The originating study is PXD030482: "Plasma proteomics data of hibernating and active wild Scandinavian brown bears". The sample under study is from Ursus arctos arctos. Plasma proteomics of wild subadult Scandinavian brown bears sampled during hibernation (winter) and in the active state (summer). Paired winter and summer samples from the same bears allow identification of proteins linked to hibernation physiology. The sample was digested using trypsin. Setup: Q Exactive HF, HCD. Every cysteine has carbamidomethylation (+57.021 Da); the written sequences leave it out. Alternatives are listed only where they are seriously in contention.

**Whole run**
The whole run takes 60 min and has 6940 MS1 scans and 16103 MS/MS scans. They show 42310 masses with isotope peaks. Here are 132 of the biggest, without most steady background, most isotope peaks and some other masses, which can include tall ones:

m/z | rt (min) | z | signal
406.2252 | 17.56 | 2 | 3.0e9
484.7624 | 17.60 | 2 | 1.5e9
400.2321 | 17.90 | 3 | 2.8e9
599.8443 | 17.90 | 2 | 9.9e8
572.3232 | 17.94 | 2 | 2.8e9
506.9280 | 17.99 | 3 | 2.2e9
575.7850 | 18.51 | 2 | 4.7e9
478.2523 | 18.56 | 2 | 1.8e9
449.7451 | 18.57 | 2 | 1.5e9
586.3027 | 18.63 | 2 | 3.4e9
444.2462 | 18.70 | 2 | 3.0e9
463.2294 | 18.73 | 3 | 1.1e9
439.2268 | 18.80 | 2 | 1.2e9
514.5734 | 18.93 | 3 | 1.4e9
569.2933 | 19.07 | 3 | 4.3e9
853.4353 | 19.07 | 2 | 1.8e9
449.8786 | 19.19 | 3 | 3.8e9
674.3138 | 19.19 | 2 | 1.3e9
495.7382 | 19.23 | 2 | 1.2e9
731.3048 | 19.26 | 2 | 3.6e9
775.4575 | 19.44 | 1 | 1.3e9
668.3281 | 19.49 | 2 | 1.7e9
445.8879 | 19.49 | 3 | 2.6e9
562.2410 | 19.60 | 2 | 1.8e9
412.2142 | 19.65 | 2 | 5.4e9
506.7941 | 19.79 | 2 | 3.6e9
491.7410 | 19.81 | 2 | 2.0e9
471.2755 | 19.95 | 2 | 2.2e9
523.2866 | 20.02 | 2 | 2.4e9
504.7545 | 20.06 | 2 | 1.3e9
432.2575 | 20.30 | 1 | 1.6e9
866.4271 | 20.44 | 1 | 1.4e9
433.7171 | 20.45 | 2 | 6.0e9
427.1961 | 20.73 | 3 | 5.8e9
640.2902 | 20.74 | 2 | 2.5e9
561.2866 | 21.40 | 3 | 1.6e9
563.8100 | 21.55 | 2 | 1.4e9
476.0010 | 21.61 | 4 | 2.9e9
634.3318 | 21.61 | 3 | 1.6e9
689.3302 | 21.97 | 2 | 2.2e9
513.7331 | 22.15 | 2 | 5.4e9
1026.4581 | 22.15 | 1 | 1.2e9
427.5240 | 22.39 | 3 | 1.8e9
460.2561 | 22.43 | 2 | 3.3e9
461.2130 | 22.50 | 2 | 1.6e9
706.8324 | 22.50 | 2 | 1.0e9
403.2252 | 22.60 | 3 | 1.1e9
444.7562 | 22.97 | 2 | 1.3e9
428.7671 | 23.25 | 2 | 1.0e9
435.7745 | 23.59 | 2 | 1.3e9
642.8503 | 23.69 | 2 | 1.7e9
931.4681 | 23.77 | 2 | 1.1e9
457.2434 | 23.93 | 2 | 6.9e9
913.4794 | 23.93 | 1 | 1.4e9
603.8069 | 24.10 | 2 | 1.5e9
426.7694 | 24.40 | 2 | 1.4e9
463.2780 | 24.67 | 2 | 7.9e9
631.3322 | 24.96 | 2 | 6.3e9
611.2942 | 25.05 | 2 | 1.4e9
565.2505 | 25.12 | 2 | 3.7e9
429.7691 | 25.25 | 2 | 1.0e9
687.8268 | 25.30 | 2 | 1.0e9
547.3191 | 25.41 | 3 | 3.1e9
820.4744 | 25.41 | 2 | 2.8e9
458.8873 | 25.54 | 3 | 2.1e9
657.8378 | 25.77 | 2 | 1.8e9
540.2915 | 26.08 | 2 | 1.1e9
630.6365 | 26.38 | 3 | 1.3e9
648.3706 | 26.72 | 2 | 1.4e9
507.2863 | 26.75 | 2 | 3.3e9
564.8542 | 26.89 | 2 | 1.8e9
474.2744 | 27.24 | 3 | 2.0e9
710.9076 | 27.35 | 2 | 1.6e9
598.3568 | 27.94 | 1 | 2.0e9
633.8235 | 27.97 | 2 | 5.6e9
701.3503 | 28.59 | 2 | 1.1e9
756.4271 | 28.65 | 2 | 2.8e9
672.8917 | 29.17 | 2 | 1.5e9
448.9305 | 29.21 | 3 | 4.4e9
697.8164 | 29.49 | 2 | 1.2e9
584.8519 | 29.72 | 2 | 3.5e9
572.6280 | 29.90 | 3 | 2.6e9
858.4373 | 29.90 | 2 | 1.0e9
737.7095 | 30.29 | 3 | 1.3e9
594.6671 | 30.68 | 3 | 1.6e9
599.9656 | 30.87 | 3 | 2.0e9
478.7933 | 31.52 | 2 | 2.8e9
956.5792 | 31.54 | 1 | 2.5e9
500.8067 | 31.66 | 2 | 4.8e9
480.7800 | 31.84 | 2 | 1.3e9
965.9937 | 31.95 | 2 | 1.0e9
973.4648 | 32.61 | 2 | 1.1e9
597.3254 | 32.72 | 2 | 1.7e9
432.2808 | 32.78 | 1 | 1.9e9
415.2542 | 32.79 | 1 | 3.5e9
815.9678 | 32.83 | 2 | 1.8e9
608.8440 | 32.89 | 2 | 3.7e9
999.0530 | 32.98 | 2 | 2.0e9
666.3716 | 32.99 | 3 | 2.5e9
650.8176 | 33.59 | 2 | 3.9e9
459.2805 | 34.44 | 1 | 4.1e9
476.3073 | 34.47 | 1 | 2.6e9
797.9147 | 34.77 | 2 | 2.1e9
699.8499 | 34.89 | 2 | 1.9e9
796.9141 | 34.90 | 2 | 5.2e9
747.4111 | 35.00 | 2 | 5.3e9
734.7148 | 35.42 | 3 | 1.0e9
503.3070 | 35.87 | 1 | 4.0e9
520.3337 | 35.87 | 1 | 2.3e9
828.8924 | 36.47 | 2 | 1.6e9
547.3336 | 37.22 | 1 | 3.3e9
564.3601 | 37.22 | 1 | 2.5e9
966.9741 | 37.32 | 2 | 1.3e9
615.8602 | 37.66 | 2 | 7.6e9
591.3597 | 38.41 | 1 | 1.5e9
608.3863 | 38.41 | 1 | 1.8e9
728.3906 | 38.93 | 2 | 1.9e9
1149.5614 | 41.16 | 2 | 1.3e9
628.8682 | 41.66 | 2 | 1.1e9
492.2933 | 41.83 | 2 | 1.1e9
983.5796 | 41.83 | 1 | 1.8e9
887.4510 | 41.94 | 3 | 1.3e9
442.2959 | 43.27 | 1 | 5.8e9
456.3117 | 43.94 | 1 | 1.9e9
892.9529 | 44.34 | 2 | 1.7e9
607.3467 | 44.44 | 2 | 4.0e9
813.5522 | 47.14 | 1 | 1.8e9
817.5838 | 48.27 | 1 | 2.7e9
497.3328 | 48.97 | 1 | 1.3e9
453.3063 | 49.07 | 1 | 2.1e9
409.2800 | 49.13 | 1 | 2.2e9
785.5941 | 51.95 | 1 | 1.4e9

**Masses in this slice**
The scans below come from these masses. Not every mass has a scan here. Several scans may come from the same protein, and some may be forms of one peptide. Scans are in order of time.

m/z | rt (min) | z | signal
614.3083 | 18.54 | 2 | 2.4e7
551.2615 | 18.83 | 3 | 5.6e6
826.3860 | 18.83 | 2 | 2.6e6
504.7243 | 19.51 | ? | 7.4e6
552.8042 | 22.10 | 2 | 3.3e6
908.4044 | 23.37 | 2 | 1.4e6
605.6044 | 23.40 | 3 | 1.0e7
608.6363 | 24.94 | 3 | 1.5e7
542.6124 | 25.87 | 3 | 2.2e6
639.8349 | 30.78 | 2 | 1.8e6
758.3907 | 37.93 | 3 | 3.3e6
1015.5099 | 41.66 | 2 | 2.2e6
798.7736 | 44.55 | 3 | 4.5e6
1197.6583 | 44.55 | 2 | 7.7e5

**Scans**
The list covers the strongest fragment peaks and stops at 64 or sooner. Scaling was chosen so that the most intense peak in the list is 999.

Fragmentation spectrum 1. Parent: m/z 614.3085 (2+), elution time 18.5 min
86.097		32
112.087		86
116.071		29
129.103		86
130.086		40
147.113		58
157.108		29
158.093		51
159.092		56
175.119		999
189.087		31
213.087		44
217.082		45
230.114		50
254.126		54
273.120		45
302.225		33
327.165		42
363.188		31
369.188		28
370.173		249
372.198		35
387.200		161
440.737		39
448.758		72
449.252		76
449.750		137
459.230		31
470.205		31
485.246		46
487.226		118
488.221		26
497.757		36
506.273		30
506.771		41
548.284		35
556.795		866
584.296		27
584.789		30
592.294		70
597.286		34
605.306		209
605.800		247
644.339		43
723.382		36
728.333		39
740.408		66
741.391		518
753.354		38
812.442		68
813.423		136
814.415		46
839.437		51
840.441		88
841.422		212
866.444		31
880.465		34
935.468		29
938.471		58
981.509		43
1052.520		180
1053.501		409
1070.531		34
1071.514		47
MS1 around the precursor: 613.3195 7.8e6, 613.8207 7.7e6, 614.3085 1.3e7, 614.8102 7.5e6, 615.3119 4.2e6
Match: TDNRPSGIPDR
Assignment confidence: likely
Runners-up: DTNRPSGIPDR (long shot)
The peaks leave doubt about the order of one residue pair.
Identified fragments (best match):
175.119  y1 +R
387.200  y3 +PD
644.339  y6 +SGI
741.391  y7 +P
449.252  y8^2 +R
506.273  y9^2 +N
217.082  b2 +TD
487.226  b4 +NR
728.333  b7 +PSG
841.422  b8 +I
938.471  b9 +P
1053.501  b10 +D
157.108  y1-18
158.093  y1-17
273.120  y2-17
369.188  y3-18
370.173  y3-17
723.382  y7-18
880.465  y8-17
440.737  y8-17^2
497.757  y9-17^2
470.205  b4-17
189.087  a2
459.230  a4
813.423  a8
605.306  prec-18^2
605.800  prec-17^2
213.087  internal PD
86.097  imm L/I
112.087  imm R-17

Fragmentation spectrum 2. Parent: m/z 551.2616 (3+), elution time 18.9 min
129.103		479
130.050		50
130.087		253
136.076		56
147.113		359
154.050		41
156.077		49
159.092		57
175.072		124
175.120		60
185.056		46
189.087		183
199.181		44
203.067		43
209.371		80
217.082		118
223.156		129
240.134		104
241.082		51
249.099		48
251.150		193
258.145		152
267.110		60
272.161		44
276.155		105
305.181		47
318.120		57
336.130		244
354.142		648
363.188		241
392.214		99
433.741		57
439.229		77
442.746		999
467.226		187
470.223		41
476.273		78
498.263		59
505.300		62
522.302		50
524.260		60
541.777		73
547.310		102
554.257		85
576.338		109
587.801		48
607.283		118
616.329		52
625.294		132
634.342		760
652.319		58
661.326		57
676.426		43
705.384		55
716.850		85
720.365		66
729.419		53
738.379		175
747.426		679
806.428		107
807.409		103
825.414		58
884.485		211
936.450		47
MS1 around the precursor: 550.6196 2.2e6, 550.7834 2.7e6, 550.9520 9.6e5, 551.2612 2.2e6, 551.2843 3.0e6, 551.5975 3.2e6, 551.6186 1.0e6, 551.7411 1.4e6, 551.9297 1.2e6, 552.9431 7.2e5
Match: DSQEEEKTEALSSAK
Assignment confidence: near certain
Runners-up: none in contention
Identified fragments:
147.113  y1 +K
305.181  y3 +SA
392.214  y4 +S
505.300  y5 +L
576.338  y6 +A
705.384  y7 +E
806.428  y8 +T
661.326  y12^2
203.067  b2 +DS
129.103  y1-18
130.087  y1-17
587.801  y11-18^2
652.319  y12-18^2
716.850  y13-17^2
185.056  b2-18
175.072  a2

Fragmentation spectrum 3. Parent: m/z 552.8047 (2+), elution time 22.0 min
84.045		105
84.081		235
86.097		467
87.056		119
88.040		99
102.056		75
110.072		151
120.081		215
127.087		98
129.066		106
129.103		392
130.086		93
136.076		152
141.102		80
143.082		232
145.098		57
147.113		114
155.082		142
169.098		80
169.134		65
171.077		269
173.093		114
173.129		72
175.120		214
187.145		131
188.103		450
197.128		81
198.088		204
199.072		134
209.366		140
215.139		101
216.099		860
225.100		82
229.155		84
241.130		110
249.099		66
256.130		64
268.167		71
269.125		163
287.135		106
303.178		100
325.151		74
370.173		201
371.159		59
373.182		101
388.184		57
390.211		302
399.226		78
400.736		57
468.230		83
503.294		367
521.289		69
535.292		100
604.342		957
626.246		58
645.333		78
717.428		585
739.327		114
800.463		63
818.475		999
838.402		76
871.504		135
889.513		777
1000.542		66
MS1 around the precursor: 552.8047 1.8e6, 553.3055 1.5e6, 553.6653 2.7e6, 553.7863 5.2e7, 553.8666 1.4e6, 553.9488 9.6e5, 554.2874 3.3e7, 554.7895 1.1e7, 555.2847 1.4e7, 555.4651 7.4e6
Match: NTATLTISGAR
Assignment confidence: near certain
Runners-up: none in contention
Identified fragments:
175.120  y1 +R
303.178  y3 +GA
390.211  y4 +S
503.294  y5 +I
604.342  y6 +T
717.428  y7 +L
818.475  y8 +T
889.513  y9 +A
216.099  b2 +NT
287.135  b3 +A
388.184  b4 +T
373.182  y4-17
800.463  y8-18
400.736  y8-18^2
871.504  y9-18
198.088  b2-18
199.072  b2-17
269.125  b3-18
370.173  b4-18
371.159  b4-17
87.056  a1
188.103  a2
129.066  internal GA
145.098  internal TA-28
155.082  internal TA-18
173.093  internal TA
187.145  internal TL-28
197.128  internal TL-18
215.139  internal TL
86.097  imm L/I

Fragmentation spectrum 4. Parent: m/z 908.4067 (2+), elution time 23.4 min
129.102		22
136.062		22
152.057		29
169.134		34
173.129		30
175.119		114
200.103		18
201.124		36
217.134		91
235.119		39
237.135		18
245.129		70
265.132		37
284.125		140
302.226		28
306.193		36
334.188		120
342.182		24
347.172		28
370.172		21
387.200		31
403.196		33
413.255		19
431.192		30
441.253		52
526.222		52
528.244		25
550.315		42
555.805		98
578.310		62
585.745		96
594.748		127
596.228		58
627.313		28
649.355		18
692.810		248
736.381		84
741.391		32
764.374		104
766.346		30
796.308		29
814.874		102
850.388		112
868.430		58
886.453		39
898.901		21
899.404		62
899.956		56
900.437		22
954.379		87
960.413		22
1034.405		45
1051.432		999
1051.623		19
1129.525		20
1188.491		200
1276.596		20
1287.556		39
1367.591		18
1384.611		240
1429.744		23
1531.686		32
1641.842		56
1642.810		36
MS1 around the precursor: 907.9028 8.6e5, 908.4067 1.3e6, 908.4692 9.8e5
Match: DAPFPVHPGTAECCTR with an M+1 precursor
Assignment confidence: near certain
Runners-up: none in contention
Identified fragments:
175.119  y1 +R
596.228  y4 +CCT
796.308  y6 +AE
954.379  y8 +GT
1051.432  y9 +P
526.222  y9^2
1188.491  y10 +H
594.748  y10^2
1287.556  y11 +V
1384.611  y12 +P
692.810  y12^2
1531.686  y13 +F
766.346  y13^2
814.874  y14^2 +P
850.388  y15^2 +A
284.125  b3 +DAP
431.192  b4 +F
528.244  b5 +P
627.313  b6 +V
764.374  b7 +H
1034.405  y9-17
585.745  y10-18^2
1367.591  y12-17
900.437  b9-18
403.196  a4
736.381  a7
898.901  prec-18^2
217.134  internal PF-28
235.119  internal HP
237.135  internal VH
245.129  internal PF
334.188  internal PVH
342.182  internal PFP
441.253  internal PFPV
578.310  internal PFPVH
899.404  prec-18^2 iso1

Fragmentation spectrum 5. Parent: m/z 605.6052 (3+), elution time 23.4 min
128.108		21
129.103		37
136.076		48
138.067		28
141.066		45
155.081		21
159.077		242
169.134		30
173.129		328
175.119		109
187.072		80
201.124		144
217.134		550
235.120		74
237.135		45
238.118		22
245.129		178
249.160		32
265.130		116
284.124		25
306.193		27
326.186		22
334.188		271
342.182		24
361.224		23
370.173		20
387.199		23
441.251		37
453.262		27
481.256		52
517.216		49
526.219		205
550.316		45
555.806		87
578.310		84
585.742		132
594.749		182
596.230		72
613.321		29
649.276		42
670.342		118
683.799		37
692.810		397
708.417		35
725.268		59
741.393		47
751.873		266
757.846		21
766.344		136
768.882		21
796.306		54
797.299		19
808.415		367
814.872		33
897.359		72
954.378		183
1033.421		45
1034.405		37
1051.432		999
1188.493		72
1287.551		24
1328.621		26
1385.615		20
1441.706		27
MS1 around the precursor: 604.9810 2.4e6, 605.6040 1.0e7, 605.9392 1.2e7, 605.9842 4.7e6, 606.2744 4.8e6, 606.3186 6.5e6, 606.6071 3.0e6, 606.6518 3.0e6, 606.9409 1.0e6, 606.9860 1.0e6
Match: DAPFPVHPGTAECCTR
Assignment confidence: near certain
Runners-up: none in contention
Identified fragments:
175.119  y1 +R
596.230  y4 +CCT
725.268  y5 +E
796.306  y6 +A
897.359  y7 +T
954.378  y8 +G
1051.432  y9 +P
526.219  y9^2
1188.493  y10 +H
594.749  y10^2
1287.551  y11 +V
692.810  y12^2 +P
766.344  y13^2 +F
814.872  y14^2 +P
187.072  b2 +DA
284.124  b3 +P
1033.421  y9-18
1034.405  y9-17
517.216  y9-18^2
585.742  y10-18^2
683.799  y12-18^2
159.077  a2
155.081  internal PG
217.134  internal PF-28
235.120  internal HP
237.135  internal VH
245.129  internal PF
334.188  internal PVH
342.182  internal PFP
441.251  internal PFPV
481.256  internal FPVH
578.310  internal PFPVH

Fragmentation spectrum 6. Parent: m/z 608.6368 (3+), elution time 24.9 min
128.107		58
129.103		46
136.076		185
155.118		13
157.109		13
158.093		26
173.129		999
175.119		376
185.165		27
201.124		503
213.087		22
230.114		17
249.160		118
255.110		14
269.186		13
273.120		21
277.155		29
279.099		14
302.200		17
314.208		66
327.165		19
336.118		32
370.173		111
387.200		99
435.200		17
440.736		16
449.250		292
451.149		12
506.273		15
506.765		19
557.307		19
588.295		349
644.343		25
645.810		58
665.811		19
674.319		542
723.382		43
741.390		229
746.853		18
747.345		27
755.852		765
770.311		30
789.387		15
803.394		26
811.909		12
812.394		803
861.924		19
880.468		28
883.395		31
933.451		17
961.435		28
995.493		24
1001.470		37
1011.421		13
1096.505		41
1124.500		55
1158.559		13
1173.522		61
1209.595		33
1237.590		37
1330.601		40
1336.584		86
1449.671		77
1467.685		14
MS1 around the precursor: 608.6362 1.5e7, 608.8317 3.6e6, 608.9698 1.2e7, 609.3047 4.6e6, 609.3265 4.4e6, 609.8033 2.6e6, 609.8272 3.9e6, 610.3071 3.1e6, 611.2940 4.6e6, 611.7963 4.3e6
Match: TVIYGDYDRPSGIPDR
Assignment confidence: likely
Runners-up: none in contention
Identified fragments:
175.119  y1 +R
387.200  y3 +PD
557.307  y5 +GI
644.343  y6 +S
741.390  y7 +P
449.250  y8^2 +R
506.765  y9^2 +D
588.295  y10^2 +Y
645.810  y11^2 +D
674.319  y12^2 +G
755.852  y13^2 +Y
861.924  y15^2 +VI
201.124  b2 +TV
314.208  b3 +I
157.109  y1-18
158.093  y1-17
273.120  y2-17
370.173  y3-17
723.382  y7-18
880.468  y8-17
440.736  y8-17^2
995.493  y9-17
1158.559  y10-17
1330.601  y12-17
665.811  y12-17^2
746.853  y13-18^2
747.345  y13-17^2
803.394  y14-18^2
173.129  a2
213.087  internal PD
249.160  internal IY-28
277.155  internal IY
279.099  internal DY
336.118  internal YGD
435.200  internal YDR
451.149  internal GDYD
136.076  imm Y

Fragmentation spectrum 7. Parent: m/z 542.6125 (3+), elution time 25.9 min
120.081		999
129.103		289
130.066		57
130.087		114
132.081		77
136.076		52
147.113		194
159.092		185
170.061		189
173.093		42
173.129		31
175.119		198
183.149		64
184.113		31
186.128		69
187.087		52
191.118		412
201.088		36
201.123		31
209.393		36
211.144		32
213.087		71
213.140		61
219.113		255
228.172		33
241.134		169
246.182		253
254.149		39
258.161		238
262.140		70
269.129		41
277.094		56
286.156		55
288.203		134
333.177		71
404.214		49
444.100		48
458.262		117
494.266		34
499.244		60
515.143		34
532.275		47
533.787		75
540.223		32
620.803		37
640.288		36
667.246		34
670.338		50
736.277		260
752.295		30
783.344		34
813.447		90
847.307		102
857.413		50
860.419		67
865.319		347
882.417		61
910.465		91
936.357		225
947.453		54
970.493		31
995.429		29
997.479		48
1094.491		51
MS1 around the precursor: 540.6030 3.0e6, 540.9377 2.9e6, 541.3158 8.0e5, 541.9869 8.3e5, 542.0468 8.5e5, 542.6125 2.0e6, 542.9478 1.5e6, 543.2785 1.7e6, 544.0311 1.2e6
Match: WVVTAAHCIEPDVK with an M+1 precursor
Assignment confidence: near certain
Runners-up: none in contention
Identified fragments:
147.113  y1 +K
246.182  y2 +V
458.262  y4 +PD
860.419  y7 +CIE
997.479  y8 +H
499.244  y8^2
620.803  y11^2 +TAA
670.338  y12^2 +V
286.156  b2 +WV
129.103  y1-18
130.087  y1-17
228.172  y2-18
258.161  a2
540.223  internal HCIE
159.092  imm W

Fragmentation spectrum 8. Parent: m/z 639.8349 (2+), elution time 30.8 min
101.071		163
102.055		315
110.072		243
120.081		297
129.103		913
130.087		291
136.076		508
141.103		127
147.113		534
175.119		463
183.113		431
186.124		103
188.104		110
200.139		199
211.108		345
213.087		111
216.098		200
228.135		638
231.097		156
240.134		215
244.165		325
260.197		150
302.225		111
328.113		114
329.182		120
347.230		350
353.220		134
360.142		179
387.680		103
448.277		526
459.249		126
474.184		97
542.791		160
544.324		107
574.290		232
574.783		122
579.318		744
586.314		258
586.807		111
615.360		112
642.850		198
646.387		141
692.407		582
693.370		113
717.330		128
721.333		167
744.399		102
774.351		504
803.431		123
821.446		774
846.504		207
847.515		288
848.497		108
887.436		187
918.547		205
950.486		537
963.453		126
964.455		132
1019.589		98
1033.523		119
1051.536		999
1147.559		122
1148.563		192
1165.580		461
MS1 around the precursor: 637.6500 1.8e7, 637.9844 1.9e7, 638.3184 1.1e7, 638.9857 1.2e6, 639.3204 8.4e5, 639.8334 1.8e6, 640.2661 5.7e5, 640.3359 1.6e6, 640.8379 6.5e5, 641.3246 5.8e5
Match: INTEEIMTSLK
Assignment confidence: near certain
Runners-up: none in contention
Identified fragments:
147.113  y1 +K
260.197  y2 +L
347.230  y3 +S
448.277  y4 +T
579.318  y5 +M
692.407  y6 +I
821.446  y7 +E
950.486  y8 +E
1051.536  y9 +T
1165.580  y10 +N
228.135  b2 +IN
329.182  b3 +T
129.103  y1-18
130.087  y1-17
803.431  y7-18
1033.523  y9-18
1147.559  y10-18
574.290  y10-18^2
574.783  y10-17^2
211.108  b2-17
200.139  a2
188.104  internal NT-28
213.087  internal TE-18
216.098  internal NT
231.097  internal TE
360.142  internal TEE
474.184  internal NTEE
102.055  imm E

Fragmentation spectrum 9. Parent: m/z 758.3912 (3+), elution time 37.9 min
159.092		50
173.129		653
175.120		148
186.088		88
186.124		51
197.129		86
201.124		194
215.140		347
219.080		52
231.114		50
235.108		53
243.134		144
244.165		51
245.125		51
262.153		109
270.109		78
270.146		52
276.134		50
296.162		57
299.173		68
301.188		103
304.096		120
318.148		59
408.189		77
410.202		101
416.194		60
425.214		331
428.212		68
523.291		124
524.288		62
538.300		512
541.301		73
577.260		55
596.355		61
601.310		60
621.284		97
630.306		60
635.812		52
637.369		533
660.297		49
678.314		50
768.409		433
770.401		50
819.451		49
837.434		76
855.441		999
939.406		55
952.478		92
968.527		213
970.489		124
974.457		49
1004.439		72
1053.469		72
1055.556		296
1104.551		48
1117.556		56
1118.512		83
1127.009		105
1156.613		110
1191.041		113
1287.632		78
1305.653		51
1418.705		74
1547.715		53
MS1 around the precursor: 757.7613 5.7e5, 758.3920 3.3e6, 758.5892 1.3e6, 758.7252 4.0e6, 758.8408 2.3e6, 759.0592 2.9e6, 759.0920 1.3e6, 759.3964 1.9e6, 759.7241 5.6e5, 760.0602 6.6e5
Match: ELANLGKEDFTSLSMVLYSR
Assignment confidence: near certain
Runners-up: none in contention
Identified fragments:
175.120  y1 +R
262.153  y2 +S
425.214  y3 +Y
538.300  y4 +L
637.369  y5 +V
768.409  y6 +M
968.527  y8 +LS
1055.556  y9 +S
1156.613  y10 +T
243.134  b2 +EL
428.212  b4 +AN
541.301  b5 +L
970.489  b9
1117.556  b10 +F
1305.653  b12 +TS
1418.705  b13 +L
245.125  y2-17
408.189  y3-17
296.162  b3-18
410.202  b4-18
523.291  b5-18
837.434  b8-18
952.478  b9-18
1287.632  b12-18
215.140  a2
173.129  internal SL-28
186.088  internal AN
186.124  internal GK
201.124  internal SL
219.080  internal SM
299.173  internal LAN
318.148  internal SMV

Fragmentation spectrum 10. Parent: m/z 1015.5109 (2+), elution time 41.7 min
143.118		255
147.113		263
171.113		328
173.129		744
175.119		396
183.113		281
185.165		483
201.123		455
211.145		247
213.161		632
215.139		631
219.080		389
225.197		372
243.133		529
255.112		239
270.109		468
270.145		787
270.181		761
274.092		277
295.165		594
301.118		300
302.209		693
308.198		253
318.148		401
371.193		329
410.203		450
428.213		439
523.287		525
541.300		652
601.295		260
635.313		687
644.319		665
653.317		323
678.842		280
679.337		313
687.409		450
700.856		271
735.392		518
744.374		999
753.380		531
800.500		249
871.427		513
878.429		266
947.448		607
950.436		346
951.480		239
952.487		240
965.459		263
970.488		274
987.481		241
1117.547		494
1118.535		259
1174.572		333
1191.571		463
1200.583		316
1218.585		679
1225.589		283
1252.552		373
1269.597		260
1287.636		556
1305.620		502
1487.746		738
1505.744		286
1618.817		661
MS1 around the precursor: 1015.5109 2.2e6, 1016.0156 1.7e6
Against scan 9, this peptide measures about 243.14 Da lighter. The peaks in common include scan 9's b2, b4, b5, b9 and b10.
Match: ELANLGKEDFTSLSMVLY
Assignment confidence: near certain
Runners-up: none in contention
Identified fragments:
295.165  y2 +LY
243.133  b2 +EL
428.213  b4 +AN
541.300  b5 +L
970.488  b9
1117.547  b10 +F
1218.585  b11 +T
1305.620  b12 +S
653.317  b12^2
1505.744  b14 +LS
753.380  b14^2
410.203  b4-18
523.287  b5-18
952.487  b9-18
1200.583  b11-18
601.295  b11-17^2
1287.636  b12-18
644.319  b12-18^2
700.856  b13-18^2
1487.746  b14-18
744.374  b14-18^2
215.139  a2
318.148  internal SMV

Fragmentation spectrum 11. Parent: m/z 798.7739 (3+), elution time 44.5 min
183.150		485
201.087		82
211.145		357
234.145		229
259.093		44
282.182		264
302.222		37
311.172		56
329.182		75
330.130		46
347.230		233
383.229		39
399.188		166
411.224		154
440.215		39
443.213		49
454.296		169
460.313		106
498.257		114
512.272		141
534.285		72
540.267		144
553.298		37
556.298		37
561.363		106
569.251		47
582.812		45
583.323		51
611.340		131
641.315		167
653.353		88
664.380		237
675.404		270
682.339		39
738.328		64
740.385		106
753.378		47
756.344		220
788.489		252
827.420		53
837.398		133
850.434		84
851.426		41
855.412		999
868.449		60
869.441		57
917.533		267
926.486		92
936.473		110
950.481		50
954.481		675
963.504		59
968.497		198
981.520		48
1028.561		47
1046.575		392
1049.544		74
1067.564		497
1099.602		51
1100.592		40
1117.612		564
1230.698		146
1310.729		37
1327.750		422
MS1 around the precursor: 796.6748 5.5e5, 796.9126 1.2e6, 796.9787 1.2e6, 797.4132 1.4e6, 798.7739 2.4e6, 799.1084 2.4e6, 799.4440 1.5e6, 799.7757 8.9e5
Match: VPTAELEDVLPLAEEINTILSK
Assignment confidence: near certain
Runners-up: none in contention
Identified fragments:
234.145  y2 +SK
347.230  y3 +L
460.313  y4 +I
561.363  y5 +T
675.404  y6 +N
788.489  y7 +I
917.533  y8 +E
1046.575  y9 +E
1117.612  y10 +A
1230.698  y11 +L
1327.750  y12 +P
664.380  y12^2
1099.602  y20^2
498.257  b5
611.340  b6 +L
740.385  b7 +E
855.412  b8 +D
954.481  b9 +V
1067.564  b10 +L
1028.561  y9-18
1100.592  y10-17
1310.729  y12-17
837.398  b8-18
936.473  b9-18
827.420  a8
926.486  a9
183.150  internal LP-28
201.087  internal AE
211.145  internal LP
259.093  internal EE
282.182  internal PLA
311.172  internal INT-18
329.182  internal INT
330.130  internal AEE
399.188  internal PTAE
411.224  internal PLAE
443.213  internal AELE
512.272  internal PTAEL
540.267  internal PLAEE
641.315  internal PTAELE
653.353  internal PLAEEI

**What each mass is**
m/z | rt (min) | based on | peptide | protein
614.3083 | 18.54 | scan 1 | TDNRPSGIPDR (uncertain) | Ig-like domain-containing protein (A0A452RK16), if the peptide is right
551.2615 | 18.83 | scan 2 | DSQEEEKTEALSSAK | GSN
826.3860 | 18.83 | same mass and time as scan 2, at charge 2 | DSQEEEKTEALSSAK | GSN
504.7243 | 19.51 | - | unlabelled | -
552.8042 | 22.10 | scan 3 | NTATLTISGAR | Ig-like domain-containing protein (A0A452RK16)
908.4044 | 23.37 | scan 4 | DAPFPVHPGTAECCTR with an M+1 precursor | Vitamin D-binding protein (A0A452TH18)
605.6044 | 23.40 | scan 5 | DAPFPVHPGTAECCTR | Vitamin D-binding protein (A0A452TH18)
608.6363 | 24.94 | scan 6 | TVIYGDYDRPSGIPDR (uncertain) | -
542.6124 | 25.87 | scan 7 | WVVTAAHCIEPDVK with an M+1 precursor | Coagulation factor IX (A0A452QY74)
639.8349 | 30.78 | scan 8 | INTEEIMTSLK | COL3A1
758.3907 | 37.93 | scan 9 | ELANLGKEDFTSLSMVLYSR | Vitamin D-binding protein (A0A452TH18)
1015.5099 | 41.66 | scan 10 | ELANLGKEDFTSLSMVLY | Vitamin D-binding protein (A0A452TH18)
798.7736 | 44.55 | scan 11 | VPTAELEDVLPLAEEINTILSK | Vitamin D-binding protein (A0A452TH18)
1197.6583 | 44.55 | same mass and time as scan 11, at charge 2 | VPTAELEDVLPLAEEINTILSK | Vitamin D-binding protein (A0A452TH18)

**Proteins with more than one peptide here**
- Scans 4, 5, 9, 10 and 11: 4 peptides of Vitamin D-binding protein (GC, A0A452TH18, Ursus maritimus). These scans cover residues 118-137, 186-201 and 330-351 of its 561 residues.